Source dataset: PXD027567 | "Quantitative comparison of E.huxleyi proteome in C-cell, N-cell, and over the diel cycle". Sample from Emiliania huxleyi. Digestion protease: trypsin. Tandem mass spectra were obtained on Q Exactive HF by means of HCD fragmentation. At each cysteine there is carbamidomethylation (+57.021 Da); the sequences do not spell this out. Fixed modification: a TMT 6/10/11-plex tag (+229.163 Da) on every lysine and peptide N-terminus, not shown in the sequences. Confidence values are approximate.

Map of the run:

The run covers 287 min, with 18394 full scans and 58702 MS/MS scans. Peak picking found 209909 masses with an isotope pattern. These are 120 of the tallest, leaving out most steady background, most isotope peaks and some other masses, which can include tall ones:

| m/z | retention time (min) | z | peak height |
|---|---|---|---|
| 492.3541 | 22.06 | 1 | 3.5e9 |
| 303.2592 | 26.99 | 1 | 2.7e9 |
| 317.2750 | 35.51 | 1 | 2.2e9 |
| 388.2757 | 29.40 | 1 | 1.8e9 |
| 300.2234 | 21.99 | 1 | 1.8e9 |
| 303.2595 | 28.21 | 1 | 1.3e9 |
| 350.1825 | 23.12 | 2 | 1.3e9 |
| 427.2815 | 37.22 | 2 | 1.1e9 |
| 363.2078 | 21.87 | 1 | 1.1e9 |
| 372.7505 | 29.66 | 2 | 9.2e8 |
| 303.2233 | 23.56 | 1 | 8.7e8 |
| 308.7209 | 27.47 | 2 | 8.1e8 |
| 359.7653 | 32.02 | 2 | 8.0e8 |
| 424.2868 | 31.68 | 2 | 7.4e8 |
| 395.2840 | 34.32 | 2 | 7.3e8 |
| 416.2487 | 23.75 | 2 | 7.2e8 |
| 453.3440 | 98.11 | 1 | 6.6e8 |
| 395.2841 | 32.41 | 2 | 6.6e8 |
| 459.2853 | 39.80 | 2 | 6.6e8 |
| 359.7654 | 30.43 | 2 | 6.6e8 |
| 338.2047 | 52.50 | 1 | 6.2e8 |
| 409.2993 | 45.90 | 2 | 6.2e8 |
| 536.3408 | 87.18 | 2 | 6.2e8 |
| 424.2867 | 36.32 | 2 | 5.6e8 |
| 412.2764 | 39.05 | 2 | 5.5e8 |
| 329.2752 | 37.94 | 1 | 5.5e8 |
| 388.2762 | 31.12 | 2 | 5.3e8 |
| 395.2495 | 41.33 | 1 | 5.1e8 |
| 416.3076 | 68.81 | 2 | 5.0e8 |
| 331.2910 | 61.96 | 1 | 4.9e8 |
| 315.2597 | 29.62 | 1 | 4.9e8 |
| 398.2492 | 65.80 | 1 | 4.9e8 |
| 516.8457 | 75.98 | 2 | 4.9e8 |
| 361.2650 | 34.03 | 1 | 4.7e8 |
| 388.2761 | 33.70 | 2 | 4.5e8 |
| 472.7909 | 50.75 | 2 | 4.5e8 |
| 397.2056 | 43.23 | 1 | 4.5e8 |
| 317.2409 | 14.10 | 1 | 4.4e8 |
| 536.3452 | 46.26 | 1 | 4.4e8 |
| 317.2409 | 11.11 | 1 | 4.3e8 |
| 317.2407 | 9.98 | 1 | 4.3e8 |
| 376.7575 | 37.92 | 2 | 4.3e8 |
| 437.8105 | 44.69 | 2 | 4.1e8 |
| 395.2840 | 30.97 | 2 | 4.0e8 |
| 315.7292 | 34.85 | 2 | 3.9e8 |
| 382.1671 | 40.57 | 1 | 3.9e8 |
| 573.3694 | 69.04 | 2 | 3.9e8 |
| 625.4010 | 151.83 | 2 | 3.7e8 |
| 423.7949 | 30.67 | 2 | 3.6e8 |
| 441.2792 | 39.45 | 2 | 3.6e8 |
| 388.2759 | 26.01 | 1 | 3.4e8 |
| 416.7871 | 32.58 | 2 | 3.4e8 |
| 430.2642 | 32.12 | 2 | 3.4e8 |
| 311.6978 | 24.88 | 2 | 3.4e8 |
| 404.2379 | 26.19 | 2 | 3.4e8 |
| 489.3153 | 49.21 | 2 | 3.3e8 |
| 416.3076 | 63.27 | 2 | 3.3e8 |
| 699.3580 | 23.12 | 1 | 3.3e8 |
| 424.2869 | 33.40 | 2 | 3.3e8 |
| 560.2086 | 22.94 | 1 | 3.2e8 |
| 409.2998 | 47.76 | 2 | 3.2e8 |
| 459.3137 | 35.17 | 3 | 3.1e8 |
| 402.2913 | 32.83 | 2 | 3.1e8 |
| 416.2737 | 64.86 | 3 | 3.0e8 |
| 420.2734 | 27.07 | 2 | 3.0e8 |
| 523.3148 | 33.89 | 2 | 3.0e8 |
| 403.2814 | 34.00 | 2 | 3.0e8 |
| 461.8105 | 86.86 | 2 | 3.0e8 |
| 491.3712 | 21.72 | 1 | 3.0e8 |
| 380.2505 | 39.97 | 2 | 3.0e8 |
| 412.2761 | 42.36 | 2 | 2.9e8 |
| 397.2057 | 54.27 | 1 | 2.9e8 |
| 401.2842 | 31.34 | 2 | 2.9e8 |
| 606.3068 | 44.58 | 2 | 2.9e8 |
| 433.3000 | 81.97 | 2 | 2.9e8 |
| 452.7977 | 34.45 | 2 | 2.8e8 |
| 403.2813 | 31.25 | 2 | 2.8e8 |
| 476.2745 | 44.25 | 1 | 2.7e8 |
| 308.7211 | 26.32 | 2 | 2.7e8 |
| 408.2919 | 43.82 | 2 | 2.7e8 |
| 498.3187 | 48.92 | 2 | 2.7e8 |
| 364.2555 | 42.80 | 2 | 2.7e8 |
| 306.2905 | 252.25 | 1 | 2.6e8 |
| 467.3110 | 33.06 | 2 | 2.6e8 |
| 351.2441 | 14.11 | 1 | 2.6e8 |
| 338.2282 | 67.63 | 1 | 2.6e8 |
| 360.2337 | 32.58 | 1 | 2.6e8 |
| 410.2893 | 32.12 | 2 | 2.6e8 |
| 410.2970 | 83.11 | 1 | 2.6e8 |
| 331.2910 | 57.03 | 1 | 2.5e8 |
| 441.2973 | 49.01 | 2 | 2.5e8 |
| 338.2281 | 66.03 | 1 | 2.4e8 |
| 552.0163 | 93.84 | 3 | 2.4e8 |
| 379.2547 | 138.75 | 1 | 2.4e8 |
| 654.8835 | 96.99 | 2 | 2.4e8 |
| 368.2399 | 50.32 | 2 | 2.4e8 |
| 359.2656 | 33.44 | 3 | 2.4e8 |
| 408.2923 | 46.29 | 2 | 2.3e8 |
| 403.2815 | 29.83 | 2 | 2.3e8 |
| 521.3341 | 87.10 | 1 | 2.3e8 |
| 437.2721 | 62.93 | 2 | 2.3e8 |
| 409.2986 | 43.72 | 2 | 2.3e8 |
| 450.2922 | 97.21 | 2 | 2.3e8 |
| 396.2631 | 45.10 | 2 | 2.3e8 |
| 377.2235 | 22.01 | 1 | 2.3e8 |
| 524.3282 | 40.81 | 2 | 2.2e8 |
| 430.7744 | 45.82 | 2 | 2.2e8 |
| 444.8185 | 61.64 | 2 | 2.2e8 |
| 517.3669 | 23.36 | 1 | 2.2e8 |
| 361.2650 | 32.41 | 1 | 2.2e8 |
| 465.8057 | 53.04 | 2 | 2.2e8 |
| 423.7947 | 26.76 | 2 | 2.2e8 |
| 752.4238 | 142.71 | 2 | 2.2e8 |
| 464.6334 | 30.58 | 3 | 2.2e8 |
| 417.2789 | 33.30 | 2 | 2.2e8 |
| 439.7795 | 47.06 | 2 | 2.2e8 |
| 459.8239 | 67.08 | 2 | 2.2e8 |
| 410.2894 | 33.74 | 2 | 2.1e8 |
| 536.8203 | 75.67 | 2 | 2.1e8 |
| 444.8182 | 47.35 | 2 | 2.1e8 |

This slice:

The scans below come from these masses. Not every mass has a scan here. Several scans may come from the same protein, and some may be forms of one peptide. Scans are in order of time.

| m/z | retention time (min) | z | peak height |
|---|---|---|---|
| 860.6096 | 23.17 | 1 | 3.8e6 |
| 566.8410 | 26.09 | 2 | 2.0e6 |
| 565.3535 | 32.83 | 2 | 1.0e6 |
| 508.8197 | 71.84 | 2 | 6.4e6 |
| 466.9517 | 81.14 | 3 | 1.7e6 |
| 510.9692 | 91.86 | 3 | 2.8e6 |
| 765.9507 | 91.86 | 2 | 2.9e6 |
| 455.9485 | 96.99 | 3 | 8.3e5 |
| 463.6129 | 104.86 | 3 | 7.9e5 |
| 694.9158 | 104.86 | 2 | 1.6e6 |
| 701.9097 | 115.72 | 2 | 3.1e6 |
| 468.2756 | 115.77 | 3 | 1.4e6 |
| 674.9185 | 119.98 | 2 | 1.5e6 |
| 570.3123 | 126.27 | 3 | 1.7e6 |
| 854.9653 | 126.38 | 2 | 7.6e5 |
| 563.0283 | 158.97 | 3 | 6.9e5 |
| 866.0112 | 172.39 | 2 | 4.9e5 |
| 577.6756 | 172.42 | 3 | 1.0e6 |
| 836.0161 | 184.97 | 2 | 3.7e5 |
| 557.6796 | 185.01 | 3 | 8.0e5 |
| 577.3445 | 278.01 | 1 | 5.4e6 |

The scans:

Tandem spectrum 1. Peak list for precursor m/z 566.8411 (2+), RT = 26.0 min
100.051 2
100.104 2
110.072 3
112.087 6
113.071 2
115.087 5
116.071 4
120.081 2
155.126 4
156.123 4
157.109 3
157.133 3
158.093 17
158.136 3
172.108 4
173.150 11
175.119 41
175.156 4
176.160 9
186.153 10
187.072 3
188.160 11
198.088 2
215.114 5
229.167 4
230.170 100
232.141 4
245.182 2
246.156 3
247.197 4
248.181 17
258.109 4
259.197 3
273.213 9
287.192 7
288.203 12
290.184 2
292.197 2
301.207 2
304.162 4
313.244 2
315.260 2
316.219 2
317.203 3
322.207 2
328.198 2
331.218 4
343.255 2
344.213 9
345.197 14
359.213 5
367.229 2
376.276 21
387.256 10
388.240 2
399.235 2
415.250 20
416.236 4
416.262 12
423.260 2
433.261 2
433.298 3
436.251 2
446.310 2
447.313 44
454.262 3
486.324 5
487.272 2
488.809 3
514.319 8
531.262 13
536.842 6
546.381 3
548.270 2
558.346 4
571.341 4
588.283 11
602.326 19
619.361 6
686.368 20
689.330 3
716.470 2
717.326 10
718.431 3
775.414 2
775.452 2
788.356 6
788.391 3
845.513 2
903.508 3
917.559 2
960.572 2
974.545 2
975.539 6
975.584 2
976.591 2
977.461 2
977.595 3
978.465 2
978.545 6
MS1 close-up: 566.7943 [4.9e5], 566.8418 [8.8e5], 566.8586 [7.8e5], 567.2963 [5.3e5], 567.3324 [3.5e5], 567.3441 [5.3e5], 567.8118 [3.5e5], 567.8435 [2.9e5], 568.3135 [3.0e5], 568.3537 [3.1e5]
Proposed peptide: GGAVGDAK
Match confidence: probable
From: Adenylyl cyclase-associated protein (EMIHUDRAFT_466266, R1CZS5)
Peak labels:
230.170  tag ion
259.197  a1
287.192  b1
316.219  a2
344.213  b2
376.276  y1
387.256  a3
415.250  b3
447.313  y2
486.324  a4
514.319  b4
571.341  b5
619.361  y4
686.368  b6
718.431  y5

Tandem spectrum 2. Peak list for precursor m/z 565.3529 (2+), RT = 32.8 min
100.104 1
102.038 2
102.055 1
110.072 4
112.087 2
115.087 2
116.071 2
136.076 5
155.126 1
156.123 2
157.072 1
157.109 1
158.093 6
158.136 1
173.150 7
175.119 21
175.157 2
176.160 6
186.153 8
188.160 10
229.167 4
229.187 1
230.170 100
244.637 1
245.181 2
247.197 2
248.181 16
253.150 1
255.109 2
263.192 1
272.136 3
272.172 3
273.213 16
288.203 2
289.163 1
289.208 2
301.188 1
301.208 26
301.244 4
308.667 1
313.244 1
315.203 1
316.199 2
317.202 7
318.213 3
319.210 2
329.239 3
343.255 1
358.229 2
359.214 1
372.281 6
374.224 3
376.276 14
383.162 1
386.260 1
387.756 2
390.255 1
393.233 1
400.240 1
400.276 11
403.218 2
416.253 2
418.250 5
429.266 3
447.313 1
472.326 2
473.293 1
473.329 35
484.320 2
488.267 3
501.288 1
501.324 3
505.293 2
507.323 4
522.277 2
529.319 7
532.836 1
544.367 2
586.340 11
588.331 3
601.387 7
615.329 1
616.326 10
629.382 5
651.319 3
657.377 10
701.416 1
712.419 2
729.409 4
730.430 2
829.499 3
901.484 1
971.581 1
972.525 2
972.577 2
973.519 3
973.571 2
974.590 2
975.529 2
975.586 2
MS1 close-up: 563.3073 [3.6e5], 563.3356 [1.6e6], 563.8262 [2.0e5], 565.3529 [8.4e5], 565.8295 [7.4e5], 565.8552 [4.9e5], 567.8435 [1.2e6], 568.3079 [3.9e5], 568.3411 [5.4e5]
Proposed peptide: AVEGAPK
Match confidence: secure
From: Sulfatase-modifying factor enzyme-like domain-containing protein (EHUX00137_LOCUS16349, A0A7S3WB36)
Peak labels:
102.055  immonium E
230.170  tag ion
273.213  a1
301.208  b1
372.281  a2
376.276  y1
400.276  b2
473.329  y2
501.324  a3
529.319  b3
544.367  y3
586.340  b4
601.387  y4
629.382  a5
657.377  b5
712.419  y5-H2O
730.430  y5
829.499  y6

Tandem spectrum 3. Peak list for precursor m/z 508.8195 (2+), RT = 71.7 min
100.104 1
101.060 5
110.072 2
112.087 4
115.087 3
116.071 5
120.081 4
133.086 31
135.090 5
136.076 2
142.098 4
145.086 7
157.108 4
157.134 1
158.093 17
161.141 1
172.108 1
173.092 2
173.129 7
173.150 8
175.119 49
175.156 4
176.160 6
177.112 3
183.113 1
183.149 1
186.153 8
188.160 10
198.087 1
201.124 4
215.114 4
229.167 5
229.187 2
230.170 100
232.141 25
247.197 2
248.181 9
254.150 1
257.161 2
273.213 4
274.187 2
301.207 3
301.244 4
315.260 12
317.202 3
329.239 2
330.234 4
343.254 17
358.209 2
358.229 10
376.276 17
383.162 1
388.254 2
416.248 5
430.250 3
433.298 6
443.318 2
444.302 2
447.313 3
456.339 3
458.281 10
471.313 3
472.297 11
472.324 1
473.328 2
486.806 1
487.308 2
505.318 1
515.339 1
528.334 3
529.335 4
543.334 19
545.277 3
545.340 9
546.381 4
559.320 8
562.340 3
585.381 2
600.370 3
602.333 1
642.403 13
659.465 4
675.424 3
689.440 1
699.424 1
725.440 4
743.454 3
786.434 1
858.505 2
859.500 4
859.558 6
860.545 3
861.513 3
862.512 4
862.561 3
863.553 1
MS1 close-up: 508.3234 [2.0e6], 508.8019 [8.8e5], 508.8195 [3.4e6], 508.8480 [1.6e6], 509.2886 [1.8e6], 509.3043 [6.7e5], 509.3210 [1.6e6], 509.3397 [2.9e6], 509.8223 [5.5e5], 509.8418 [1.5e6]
Proposed peptide: LEAVTVR
Match confidence: favoured
From: Adenylyl cyclase-associated protein (EMIHUDRAFT_466266, R1CZS5), if the peptide is right
Peak labels:
112.087  immonium R-NH3
157.108  y1-H2O
158.093  y1-NH3
175.119  y1
230.170  tag ion
257.161  y2-NH3
274.187  y2
315.260  a1
343.254  b1
358.209  y3-NH3
444.302  a2
472.297  b2
515.339  a3
543.334  b3
545.340  y5
642.403  b4
725.440  b5-H2O
743.454  b5

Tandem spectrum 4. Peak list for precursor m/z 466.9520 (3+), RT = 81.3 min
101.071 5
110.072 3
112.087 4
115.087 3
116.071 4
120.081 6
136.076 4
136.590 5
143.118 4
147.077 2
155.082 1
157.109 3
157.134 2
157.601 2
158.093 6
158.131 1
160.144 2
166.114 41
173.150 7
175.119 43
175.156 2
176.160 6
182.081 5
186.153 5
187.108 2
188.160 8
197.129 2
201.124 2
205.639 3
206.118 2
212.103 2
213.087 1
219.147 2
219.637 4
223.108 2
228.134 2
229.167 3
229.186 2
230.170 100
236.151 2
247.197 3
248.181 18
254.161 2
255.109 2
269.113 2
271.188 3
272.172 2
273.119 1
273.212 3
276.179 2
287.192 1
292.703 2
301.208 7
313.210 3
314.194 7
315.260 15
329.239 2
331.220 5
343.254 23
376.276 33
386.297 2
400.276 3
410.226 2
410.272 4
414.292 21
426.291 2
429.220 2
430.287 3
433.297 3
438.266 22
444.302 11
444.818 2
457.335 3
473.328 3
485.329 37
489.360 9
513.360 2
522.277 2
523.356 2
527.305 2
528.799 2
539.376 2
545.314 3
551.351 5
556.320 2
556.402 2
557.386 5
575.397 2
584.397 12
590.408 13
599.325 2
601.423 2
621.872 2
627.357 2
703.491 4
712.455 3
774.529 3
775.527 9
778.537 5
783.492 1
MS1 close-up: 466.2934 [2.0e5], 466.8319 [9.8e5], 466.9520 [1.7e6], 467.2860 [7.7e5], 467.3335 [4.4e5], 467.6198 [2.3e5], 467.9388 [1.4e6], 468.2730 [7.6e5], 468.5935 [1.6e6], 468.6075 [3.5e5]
Proposed peptide: IAAVQAAVDRR
Match confidence: secure
From: Adenylyl cyclase-associated protein (EMIHUDRAFT_466266, R1CZS5)
Peak labels:
101.071  immonium Q
112.087  immonium R-NH3
157.109  y1-H2O
157.601  y2-NH3++
158.093  y1-NH3
166.114  y2++
175.119  y1
230.170  tag ion
313.210  y2-H2O
314.194  y2-NH3
315.260  a1
331.220  y2
343.254  b1
386.297  a2
414.292  b2
429.220  y3-NH3
457.335  a3
485.329  b3
527.305  y4-H2O
528.799  y10++
545.314  y4
556.402  a4
584.397  b4
599.325  y5-NH3
712.455  b5
783.492  b6

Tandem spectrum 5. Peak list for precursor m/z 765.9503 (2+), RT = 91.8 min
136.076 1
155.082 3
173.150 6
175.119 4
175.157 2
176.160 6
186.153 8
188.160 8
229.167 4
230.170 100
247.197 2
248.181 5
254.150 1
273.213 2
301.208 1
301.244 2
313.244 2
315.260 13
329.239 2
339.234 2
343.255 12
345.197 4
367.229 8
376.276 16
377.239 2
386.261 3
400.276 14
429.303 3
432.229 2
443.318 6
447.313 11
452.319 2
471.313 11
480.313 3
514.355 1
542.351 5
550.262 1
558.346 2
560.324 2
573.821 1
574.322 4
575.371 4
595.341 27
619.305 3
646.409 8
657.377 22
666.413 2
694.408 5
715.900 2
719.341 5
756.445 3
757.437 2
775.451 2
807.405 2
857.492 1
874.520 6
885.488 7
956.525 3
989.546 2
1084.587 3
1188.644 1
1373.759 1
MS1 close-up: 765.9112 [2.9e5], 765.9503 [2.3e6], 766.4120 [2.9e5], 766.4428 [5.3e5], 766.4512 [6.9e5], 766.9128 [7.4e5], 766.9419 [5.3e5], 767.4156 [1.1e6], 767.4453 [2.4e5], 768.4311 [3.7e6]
Proposed peptide: LGAADVEAQAK
Match confidence: secure
From: Adenylyl cyclase-associated protein (EMIHUDRAFT_466266, R1CZS5)
Peak labels:
230.170  tag ion
315.260  a1
343.255  b1
376.276  y1
400.276  b2
429.303  y2-H2O
443.318  a3
447.313  y2
471.313  b3
514.355  a4
542.351  b4
558.346  y3-NH3
575.371  y3
646.409  y4
657.377  b5
756.445  b6
757.437  p-NH3++
775.451  y5
857.492  y6-NH3
874.520  y6
885.488  b7
956.525  b8
989.546  y7
1084.587  b9
1188.644  y10

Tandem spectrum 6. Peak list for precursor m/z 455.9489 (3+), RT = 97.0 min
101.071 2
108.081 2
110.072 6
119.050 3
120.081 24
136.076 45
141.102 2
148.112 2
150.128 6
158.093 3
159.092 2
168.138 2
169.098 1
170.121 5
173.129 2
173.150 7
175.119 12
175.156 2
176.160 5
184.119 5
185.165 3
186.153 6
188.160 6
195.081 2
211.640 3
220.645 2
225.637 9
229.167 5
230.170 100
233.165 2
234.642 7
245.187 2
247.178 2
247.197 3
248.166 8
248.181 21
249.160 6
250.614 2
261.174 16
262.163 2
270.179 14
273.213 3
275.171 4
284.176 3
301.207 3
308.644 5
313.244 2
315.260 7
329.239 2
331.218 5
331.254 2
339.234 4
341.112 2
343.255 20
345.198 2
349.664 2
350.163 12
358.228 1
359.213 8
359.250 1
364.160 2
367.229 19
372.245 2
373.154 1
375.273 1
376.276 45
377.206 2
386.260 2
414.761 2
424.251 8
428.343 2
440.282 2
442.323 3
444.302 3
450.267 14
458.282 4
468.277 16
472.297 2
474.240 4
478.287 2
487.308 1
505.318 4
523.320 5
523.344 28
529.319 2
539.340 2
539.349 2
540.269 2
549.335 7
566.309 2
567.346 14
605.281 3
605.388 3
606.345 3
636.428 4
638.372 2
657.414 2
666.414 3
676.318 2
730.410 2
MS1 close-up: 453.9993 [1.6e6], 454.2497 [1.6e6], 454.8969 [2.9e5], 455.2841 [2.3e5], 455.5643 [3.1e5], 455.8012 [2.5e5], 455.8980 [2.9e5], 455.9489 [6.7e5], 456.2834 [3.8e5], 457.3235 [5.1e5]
Proposed peptide: HTVYLFK
Match confidence: uncertain
From: Adenylyl cyclase-associated protein (EMIHUDRAFT_466266, R1CZS5), if the peptide is right
Peak labels:
110.072  immonium H
120.081  immonium F
136.076  immonium Y
184.119  b1++
225.637  b2-H2O++
230.170  tag ion
234.642  b2++
275.171  b3-H2O++
284.176  b3++
339.234  a1
359.250  y1-NH3
367.229  b1
376.276  y1
440.282  a2
468.277  b2
523.344  y2
539.349  a3
549.335  b3-H2O
567.346  b3
636.428  y3
730.410  b4

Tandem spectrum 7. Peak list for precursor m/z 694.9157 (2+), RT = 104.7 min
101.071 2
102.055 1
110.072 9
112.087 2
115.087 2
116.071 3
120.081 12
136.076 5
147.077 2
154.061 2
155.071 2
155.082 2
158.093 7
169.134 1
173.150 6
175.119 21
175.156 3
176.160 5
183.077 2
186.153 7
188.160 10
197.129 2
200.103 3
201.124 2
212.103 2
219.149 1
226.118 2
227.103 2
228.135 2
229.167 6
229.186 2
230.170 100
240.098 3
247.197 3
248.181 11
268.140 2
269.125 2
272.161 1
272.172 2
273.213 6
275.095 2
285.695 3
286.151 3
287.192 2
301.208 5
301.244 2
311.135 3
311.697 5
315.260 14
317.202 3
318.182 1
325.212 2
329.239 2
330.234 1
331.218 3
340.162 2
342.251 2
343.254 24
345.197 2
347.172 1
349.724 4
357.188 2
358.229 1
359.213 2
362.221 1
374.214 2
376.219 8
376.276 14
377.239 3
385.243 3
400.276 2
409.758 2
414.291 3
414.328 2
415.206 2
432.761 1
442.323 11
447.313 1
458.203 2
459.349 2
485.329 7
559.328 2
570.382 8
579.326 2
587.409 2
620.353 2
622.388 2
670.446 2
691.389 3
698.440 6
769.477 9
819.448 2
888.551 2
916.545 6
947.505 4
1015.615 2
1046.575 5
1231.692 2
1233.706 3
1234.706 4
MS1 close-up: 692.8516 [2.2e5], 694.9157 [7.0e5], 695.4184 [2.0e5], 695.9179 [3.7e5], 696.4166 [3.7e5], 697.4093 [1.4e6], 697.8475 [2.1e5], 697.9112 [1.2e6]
Proposed peptide: LVQQAFVAQR
Match confidence: secure
From: Adenylyl cyclase-associated protein (EMIHUDRAFT_466266, R1CZS5)
Peak labels:
101.071  immonium Q
112.087  immonium R-NH3
120.081  immonium F
158.093  y1-NH3
175.119  y1
230.170  tag ion
286.151  y2-NH3
315.260  a1
318.182  int. AFV
343.254  b1
347.172  int. QAF
357.188  y3-NH3
374.214  y3
414.328  a2
442.323  b2
570.382  b3
620.353  y5
670.446  a4
691.389  y6
698.440  b4
769.477  b5
819.448  y7
888.551  a6
916.545  b6
947.505  y8
1015.615  b7
1046.575  y9

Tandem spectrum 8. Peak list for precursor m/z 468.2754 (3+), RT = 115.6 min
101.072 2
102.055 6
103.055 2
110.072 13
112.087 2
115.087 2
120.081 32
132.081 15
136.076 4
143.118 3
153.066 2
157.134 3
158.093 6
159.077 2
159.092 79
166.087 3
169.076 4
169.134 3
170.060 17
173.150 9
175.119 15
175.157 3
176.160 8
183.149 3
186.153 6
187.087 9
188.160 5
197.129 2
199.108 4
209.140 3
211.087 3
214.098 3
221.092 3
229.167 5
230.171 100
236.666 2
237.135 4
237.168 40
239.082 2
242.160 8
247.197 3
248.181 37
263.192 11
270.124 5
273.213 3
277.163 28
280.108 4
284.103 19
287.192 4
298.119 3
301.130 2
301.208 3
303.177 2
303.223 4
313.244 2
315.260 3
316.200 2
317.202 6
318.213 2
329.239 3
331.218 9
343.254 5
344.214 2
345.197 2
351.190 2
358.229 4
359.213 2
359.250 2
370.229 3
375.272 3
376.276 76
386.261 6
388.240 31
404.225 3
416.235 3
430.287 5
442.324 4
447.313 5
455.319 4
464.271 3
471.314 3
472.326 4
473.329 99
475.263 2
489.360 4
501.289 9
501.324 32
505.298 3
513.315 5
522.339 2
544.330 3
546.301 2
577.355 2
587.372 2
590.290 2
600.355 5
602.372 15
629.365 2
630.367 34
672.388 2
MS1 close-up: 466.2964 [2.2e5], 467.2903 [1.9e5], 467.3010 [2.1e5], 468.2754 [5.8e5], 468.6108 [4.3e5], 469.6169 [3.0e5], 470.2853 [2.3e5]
Proposed peptide: TGLEWNPK
Match confidence: secure
From: Adenylyl cyclase-associated protein (EMIHUDRAFT_466266, R1CZS5)
Peak labels:
102.055  immonium E
159.092  immonium W
230.171  tag ion
237.168  y2++
301.130  int. WN
303.223  a1
331.218  b1
359.250  y1-NH3
370.229  b2-H2O
376.276  y1
388.240  b2
455.319  y2-H2O
473.329  y2
501.324  b3
587.372  y3
602.372  a4
630.367  b4

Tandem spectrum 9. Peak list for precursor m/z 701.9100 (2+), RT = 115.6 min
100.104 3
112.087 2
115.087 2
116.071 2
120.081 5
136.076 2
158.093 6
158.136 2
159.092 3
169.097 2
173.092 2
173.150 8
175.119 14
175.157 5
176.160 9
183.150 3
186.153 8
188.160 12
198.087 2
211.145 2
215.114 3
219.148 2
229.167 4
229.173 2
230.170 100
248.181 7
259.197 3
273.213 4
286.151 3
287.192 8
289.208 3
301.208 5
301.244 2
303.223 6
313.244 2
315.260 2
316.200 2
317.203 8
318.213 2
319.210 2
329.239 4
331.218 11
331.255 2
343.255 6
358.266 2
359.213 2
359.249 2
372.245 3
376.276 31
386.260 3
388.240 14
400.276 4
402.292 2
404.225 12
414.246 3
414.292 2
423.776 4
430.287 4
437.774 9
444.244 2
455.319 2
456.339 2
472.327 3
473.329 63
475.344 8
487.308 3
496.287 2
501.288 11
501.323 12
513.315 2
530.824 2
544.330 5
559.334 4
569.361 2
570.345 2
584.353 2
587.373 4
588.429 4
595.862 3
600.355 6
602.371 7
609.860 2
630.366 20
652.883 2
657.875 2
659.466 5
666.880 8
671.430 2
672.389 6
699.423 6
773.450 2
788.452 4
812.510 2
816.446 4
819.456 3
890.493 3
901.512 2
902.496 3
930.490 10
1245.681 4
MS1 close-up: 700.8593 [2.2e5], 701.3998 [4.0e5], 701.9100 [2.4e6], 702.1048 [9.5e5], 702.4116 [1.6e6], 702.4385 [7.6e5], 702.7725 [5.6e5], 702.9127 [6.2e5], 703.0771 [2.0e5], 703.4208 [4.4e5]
Same neutral mass as scan 8, in a different charge state and at about the same time. Shared peaks include that scan's b1, b2, b3, b4, y1, y2 and y3.
Proposed peptide: TGLEWNPK
Match confidence: secure
From: Adenylyl cyclase-associated protein (EMIHUDRAFT_466266, R1CZS5)
Peak labels:
159.092  immonium W
230.170  tag ion
303.223  a1
331.218  b1
358.266  y1-H2O
359.249  y1-NH3
376.276  y1
388.240  b2
455.319  y2-H2O
473.329  y2
501.323  b3
569.361  y3-H2O
570.345  y3-NH3
587.373  y3
602.371  a4
630.366  b4
773.450  y4
788.452  a5
816.446  b5
902.496  y5
930.490  b6

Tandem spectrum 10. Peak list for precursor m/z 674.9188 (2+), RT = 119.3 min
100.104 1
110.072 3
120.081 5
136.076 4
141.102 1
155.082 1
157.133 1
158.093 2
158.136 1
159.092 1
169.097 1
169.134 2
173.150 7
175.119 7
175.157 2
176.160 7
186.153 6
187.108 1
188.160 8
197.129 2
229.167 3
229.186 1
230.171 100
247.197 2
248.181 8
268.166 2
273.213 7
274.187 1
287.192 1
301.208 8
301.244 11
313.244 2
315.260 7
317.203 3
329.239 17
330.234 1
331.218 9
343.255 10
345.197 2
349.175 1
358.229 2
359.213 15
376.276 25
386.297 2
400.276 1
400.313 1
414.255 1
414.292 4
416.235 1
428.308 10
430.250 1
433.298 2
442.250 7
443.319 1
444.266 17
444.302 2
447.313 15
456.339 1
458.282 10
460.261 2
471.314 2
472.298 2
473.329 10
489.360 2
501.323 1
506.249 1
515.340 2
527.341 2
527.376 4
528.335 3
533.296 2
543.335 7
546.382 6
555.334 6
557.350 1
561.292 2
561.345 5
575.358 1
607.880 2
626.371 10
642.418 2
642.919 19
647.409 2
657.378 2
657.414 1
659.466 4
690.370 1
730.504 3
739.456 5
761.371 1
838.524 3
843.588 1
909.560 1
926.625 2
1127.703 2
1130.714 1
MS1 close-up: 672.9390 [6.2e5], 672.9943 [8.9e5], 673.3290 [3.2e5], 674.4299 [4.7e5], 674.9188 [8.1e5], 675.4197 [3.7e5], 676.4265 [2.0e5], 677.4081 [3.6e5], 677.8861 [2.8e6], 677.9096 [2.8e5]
Proposed peptide: EM[+15.9949]LALVAK
Match confidence: secure
From: Adenylyl cyclase-associated protein (EMIHUDRAFT_466266, R1CZS5)
Peak labels:
230.171  tag ion
330.234  y4++
331.218  a1
359.213  b1
376.276  y1
442.250  b2-CH4SO
447.313  y2
506.249  b2
546.382  y3
555.334  b3-CH4SO
626.371  b4-CH4SO
642.919  p-CH4SO++
659.466  y4
690.370  b4
730.504  y5
739.456  b5-CH4SO
838.524  b6-CH4SO
843.588  y6
909.560  b7-CH4SO
926.625  y7-CH4SO

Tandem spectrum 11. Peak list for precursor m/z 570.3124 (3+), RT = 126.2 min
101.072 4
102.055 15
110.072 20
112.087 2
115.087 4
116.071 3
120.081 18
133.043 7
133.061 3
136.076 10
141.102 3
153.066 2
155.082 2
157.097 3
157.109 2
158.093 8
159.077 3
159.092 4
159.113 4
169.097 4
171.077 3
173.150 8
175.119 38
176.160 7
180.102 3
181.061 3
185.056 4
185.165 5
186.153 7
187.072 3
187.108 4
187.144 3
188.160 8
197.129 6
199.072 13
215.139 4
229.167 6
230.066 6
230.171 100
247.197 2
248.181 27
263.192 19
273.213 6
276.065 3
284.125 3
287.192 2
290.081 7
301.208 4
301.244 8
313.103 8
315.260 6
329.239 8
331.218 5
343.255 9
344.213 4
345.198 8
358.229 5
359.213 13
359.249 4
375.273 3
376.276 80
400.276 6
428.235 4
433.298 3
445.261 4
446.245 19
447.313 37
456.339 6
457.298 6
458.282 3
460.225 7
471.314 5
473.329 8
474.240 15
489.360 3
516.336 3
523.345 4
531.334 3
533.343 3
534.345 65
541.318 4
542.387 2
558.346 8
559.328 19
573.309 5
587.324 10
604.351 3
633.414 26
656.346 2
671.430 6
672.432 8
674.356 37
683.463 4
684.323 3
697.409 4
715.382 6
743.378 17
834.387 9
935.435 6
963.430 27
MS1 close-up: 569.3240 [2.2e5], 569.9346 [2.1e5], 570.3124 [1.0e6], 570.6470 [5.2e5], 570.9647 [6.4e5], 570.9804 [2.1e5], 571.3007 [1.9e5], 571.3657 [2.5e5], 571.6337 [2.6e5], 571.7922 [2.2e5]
Proposed peptide: ESLDCEIVSAK
Match confidence: secure
From: Adenylyl cyclase-associated protein (EMIHUDRAFT_466266, R1CZS5)
Peak labels:
102.055  immonium E
133.043  immonium C(cam)
230.171  tag ion
331.218  a1
359.213  b1
359.249  y1-NH3
376.276  y1
428.235  b2-H2O
446.245  b2
447.313  y2
516.336  y3-H2O
531.334  a3
534.345  y3
541.318  b3-H2O
559.328  b3
633.414  y4
656.346  b4-H2O
674.356  b4
834.387  b5
935.435  a6
963.430  b6

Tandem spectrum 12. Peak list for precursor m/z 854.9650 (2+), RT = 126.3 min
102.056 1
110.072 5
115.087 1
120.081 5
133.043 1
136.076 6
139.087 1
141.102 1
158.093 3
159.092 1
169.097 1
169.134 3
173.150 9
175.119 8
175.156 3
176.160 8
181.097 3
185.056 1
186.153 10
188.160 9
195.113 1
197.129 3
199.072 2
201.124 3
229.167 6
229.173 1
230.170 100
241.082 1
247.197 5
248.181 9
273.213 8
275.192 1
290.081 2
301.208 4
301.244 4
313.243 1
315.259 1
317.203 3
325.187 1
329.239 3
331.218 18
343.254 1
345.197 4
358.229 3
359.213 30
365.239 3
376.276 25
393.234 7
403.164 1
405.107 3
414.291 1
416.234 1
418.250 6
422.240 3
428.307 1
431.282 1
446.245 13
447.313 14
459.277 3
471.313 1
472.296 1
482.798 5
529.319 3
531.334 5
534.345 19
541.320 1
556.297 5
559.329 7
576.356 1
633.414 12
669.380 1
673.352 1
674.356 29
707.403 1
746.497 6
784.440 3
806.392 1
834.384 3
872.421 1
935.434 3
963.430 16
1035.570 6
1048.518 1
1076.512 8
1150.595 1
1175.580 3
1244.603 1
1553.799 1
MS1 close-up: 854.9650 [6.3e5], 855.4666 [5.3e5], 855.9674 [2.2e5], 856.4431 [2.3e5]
Same neutral mass as scan 11, at another charge and at about the same time. Recurring here: scan 11's b3, b4, b5, b6, y1, y2, y3 and y4.
Proposed peptide: ESLDCEIVSAK
Match confidence: secure
From: Adenylyl cyclase-associated protein (EMIHUDRAFT_466266, R1CZS5)
Peak labels:
102.056  immonium E
133.043  immonium C(cam)
201.124  int. SL
230.170  tag ion
290.081  int. CE
331.218  a1
359.213  b1
365.239  y5-NH3++
376.276  y1
403.164  int. CEI
405.107  int. DCE
418.250  a2
446.245  b2
447.313  y2
531.334  a3
534.345  y3
541.320  b3-H2O
559.329  b3
633.414  y4
674.356  b4
746.497  y5
806.392  a5
834.384  b5
935.434  a6
963.430  b6
1035.570  y7
1048.518  a7
1076.512  b7
1150.595  y8
1175.580  b8
1244.603  b9-H2O

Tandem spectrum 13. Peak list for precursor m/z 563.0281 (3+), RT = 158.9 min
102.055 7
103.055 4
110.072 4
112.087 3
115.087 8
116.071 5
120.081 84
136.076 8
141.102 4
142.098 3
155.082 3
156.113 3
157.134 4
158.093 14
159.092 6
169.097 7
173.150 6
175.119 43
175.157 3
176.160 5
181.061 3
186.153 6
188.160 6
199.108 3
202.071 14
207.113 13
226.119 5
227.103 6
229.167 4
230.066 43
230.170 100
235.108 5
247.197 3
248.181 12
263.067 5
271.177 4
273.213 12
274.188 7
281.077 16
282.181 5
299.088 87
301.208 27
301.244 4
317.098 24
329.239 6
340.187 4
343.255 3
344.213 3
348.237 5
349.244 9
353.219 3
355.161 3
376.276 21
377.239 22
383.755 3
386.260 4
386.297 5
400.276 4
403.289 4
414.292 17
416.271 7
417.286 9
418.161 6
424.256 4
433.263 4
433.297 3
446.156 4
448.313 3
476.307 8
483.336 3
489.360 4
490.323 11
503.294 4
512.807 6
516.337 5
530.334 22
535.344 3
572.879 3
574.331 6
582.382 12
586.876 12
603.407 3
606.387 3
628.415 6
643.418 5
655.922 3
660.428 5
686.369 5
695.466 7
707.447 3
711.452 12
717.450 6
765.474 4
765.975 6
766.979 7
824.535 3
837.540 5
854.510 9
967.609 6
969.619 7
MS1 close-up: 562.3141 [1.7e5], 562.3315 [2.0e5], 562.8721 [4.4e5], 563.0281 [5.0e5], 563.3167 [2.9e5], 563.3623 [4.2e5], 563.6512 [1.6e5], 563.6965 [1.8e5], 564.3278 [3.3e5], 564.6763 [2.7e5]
Proposed peptide: FVKPELLQVR
Match confidence: secure
From: Beta-adaptin appendage C-terminal subdomain domain-containing protein (EHUX00137_LOCUS30831, A0A7S3T3D5)
Peak labels:
102.055  immonium E
112.087  immonium R-NH3
120.081  immonium F
158.093  y1-NH3
175.119  y1
230.170  tag ion
274.188  y2
340.187  int. PEL
349.244  a1
377.239  b1
417.286  b3++
448.313  a2
476.307  b2
530.334  b5++
586.876  b6++
606.387  y8++
628.415  y5
643.418  b7++
655.922  y9++
707.447  b8++
854.510  y7

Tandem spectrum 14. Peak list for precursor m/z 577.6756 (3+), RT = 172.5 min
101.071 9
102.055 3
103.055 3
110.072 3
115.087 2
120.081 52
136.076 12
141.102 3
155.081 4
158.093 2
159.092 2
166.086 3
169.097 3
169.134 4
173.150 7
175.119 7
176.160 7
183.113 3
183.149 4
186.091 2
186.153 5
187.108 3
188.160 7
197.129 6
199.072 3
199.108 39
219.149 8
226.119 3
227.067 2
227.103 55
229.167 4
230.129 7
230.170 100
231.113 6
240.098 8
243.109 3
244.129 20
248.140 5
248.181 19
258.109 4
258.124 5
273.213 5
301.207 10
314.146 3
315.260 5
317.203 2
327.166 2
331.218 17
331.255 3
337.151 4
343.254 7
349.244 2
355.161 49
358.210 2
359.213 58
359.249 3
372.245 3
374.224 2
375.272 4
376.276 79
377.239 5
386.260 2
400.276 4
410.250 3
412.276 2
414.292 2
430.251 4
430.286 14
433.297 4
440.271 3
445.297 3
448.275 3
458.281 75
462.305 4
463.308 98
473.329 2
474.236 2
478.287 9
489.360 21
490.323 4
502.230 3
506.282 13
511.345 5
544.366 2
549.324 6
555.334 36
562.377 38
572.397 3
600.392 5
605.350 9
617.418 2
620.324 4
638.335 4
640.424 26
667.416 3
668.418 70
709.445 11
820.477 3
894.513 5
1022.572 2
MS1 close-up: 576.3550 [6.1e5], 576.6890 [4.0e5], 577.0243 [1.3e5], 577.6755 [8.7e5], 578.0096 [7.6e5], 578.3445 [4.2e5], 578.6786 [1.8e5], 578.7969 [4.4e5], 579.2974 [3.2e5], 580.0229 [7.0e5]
Proposed peptide: EVPIPEQFVSK
Match confidence: secure
From: Adenylyl cyclase-associated protein (EMIHUDRAFT_466266, R1CZS5)
Peak labels:
101.071  immonium Q
102.055  immonium E
120.081  immonium F
169.097  int. VS-H2O
169.134  int. VP-CO
187.108  int. VS
197.129  int. VP
199.108  int. PE-CO
227.103  int. PE
230.170  tag ion
240.098  int. EQ-H2O
258.109  int. EQ
331.218  a1
337.151  int. PEQ-H2O
355.161  int. PEQ
359.213  b1
359.249  y1-NH3
376.276  y1
410.250  y5-H2O++
430.286  a2
440.271  b2-H2O
445.297  y2-H2O
458.281  b2
463.308  y2
502.230  int. PEQF
544.366  y3-H2O
555.334  b3
562.377  y3
640.424  a4
668.418  b4
709.445  y4
820.477  y5-NH3
894.513  b6
1022.572  b7

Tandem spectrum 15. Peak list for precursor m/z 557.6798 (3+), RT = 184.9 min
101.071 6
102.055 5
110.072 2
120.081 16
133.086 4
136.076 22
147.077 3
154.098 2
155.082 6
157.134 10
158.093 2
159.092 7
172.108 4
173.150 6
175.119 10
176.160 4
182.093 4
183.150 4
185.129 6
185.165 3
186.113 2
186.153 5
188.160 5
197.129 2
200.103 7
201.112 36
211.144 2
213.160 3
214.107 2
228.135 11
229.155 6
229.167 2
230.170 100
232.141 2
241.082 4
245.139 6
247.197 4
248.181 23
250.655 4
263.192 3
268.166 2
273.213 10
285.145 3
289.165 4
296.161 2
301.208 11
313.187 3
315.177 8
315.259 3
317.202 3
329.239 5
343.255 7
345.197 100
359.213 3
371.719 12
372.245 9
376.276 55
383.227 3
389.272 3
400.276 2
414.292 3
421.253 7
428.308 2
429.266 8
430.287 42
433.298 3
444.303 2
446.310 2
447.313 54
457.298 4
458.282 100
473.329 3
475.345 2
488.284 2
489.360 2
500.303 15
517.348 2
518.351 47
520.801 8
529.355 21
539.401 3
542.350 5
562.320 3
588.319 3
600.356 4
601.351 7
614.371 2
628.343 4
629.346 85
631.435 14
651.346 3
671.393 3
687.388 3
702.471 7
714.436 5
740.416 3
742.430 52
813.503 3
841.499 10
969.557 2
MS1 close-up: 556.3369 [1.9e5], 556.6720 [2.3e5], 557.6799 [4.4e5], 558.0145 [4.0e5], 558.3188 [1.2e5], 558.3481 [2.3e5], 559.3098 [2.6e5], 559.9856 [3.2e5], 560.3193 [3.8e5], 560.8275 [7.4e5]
Proposed peptide: AAQELVQAIAAK
Match confidence: secure
From: Sulfatase-modifying factor enzyme-like domain-containing protein (EHUX00137_LOCUS16349, A0A7S3WB36)
Peak labels:
101.071  immonium Q
102.055  immonium E
230.170  tag ion
273.213  a1
301.208  b1
313.187  int. QAI
372.245  b2
376.276  y1
430.287  y2-NH3
447.313  y2
500.303  b3
518.351  y3
601.351  a4
629.346  b4
631.435  y4
702.471  y5
714.436  a5
742.430  b5
813.503  y6-NH3
841.499  b6
969.557  b7

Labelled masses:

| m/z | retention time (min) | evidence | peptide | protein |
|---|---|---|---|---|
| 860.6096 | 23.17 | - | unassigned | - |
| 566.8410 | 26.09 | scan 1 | GGAVGDAK | Adenylyl cyclase-associated protein (R1CZS5) |
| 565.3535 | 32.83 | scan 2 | AVEGAPK | Sulfatase-modifying factor enzyme-like domain-containing protein (A0A7S3WB36) |
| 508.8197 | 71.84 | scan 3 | LEAVTVR (uncertain) | Adenylyl cyclase-associated protein (R1CZS5), if the peptide is right |
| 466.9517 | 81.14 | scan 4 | IAAVQAAVDRR | Adenylyl cyclase-associated protein (R1CZS5) |
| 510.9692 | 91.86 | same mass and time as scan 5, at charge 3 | LGAADVEAQAK | Adenylyl cyclase-associated protein (R1CZS5) |
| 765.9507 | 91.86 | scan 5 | LGAADVEAQAK | Adenylyl cyclase-associated protein (R1CZS5) |
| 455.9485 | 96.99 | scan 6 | HTVYLFK (uncertain) | Adenylyl cyclase-associated protein (R1CZS5), if the peptide is right |
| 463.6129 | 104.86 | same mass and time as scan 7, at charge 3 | LVQQAFVAQR | Adenylyl cyclase-associated protein (R1CZS5) |
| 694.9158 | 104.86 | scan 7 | LVQQAFVAQR | Adenylyl cyclase-associated protein (R1CZS5) |
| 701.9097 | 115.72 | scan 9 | TGLEWNPK | Adenylyl cyclase-associated protein (R1CZS5) |
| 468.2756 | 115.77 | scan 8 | TGLEWNPK | Adenylyl cyclase-associated protein (R1CZS5) |
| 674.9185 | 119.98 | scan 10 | EM[+15.9949]LALVAK | Adenylyl cyclase-associated protein (R1CZS5) |
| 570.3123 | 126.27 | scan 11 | ESLDCEIVSAK | Adenylyl cyclase-associated protein (R1CZS5) |
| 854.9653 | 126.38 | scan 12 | ESLDCEIVSAK | Adenylyl cyclase-associated protein (R1CZS5) |
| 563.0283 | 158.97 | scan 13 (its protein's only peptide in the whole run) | FVKPELLQVR | Beta-adaptin appendage C-terminal subdomain domain-containing protein (A0A7S3T3D5) (rests on one peptide) |
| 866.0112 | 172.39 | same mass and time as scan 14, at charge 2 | EVPIPEQFVSK | Adenylyl cyclase-associated protein (R1CZS5) |
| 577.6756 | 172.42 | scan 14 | EVPIPEQFVSK | Adenylyl cyclase-associated protein (R1CZS5) |
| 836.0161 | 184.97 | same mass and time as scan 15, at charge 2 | AAQELVQAIAAK | Sulfatase-modifying factor enzyme-like domain-containing protein (A0A7S3WB36) |
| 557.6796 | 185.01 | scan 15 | AAQELVQAIAAK | Sulfatase-modifying factor enzyme-like domain-containing protein (A0A7S3WB36) |
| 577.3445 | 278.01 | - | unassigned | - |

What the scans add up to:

- Scans 1, 4, 5, 7, 8, 9, 10, 11, 12 and 14: 8 peptides of Adenylyl cyclase-associated protein (EMIHUDRAFT_466266, R1CZS5). These scans cover residues 67-95, 113-123, 214-229, 454-464 and 483-493 of its 508 residues. Scans 3 and 6 may belong here too.
- Scans 2 and 15: 2 peptides of Sulfatase-modifying factor enzyme-like domain-containing protein (EHUX00137_LOCUS16349, A0A7S3WB36). These scans cover residues 321-327 and 357-368 of its 434 residues.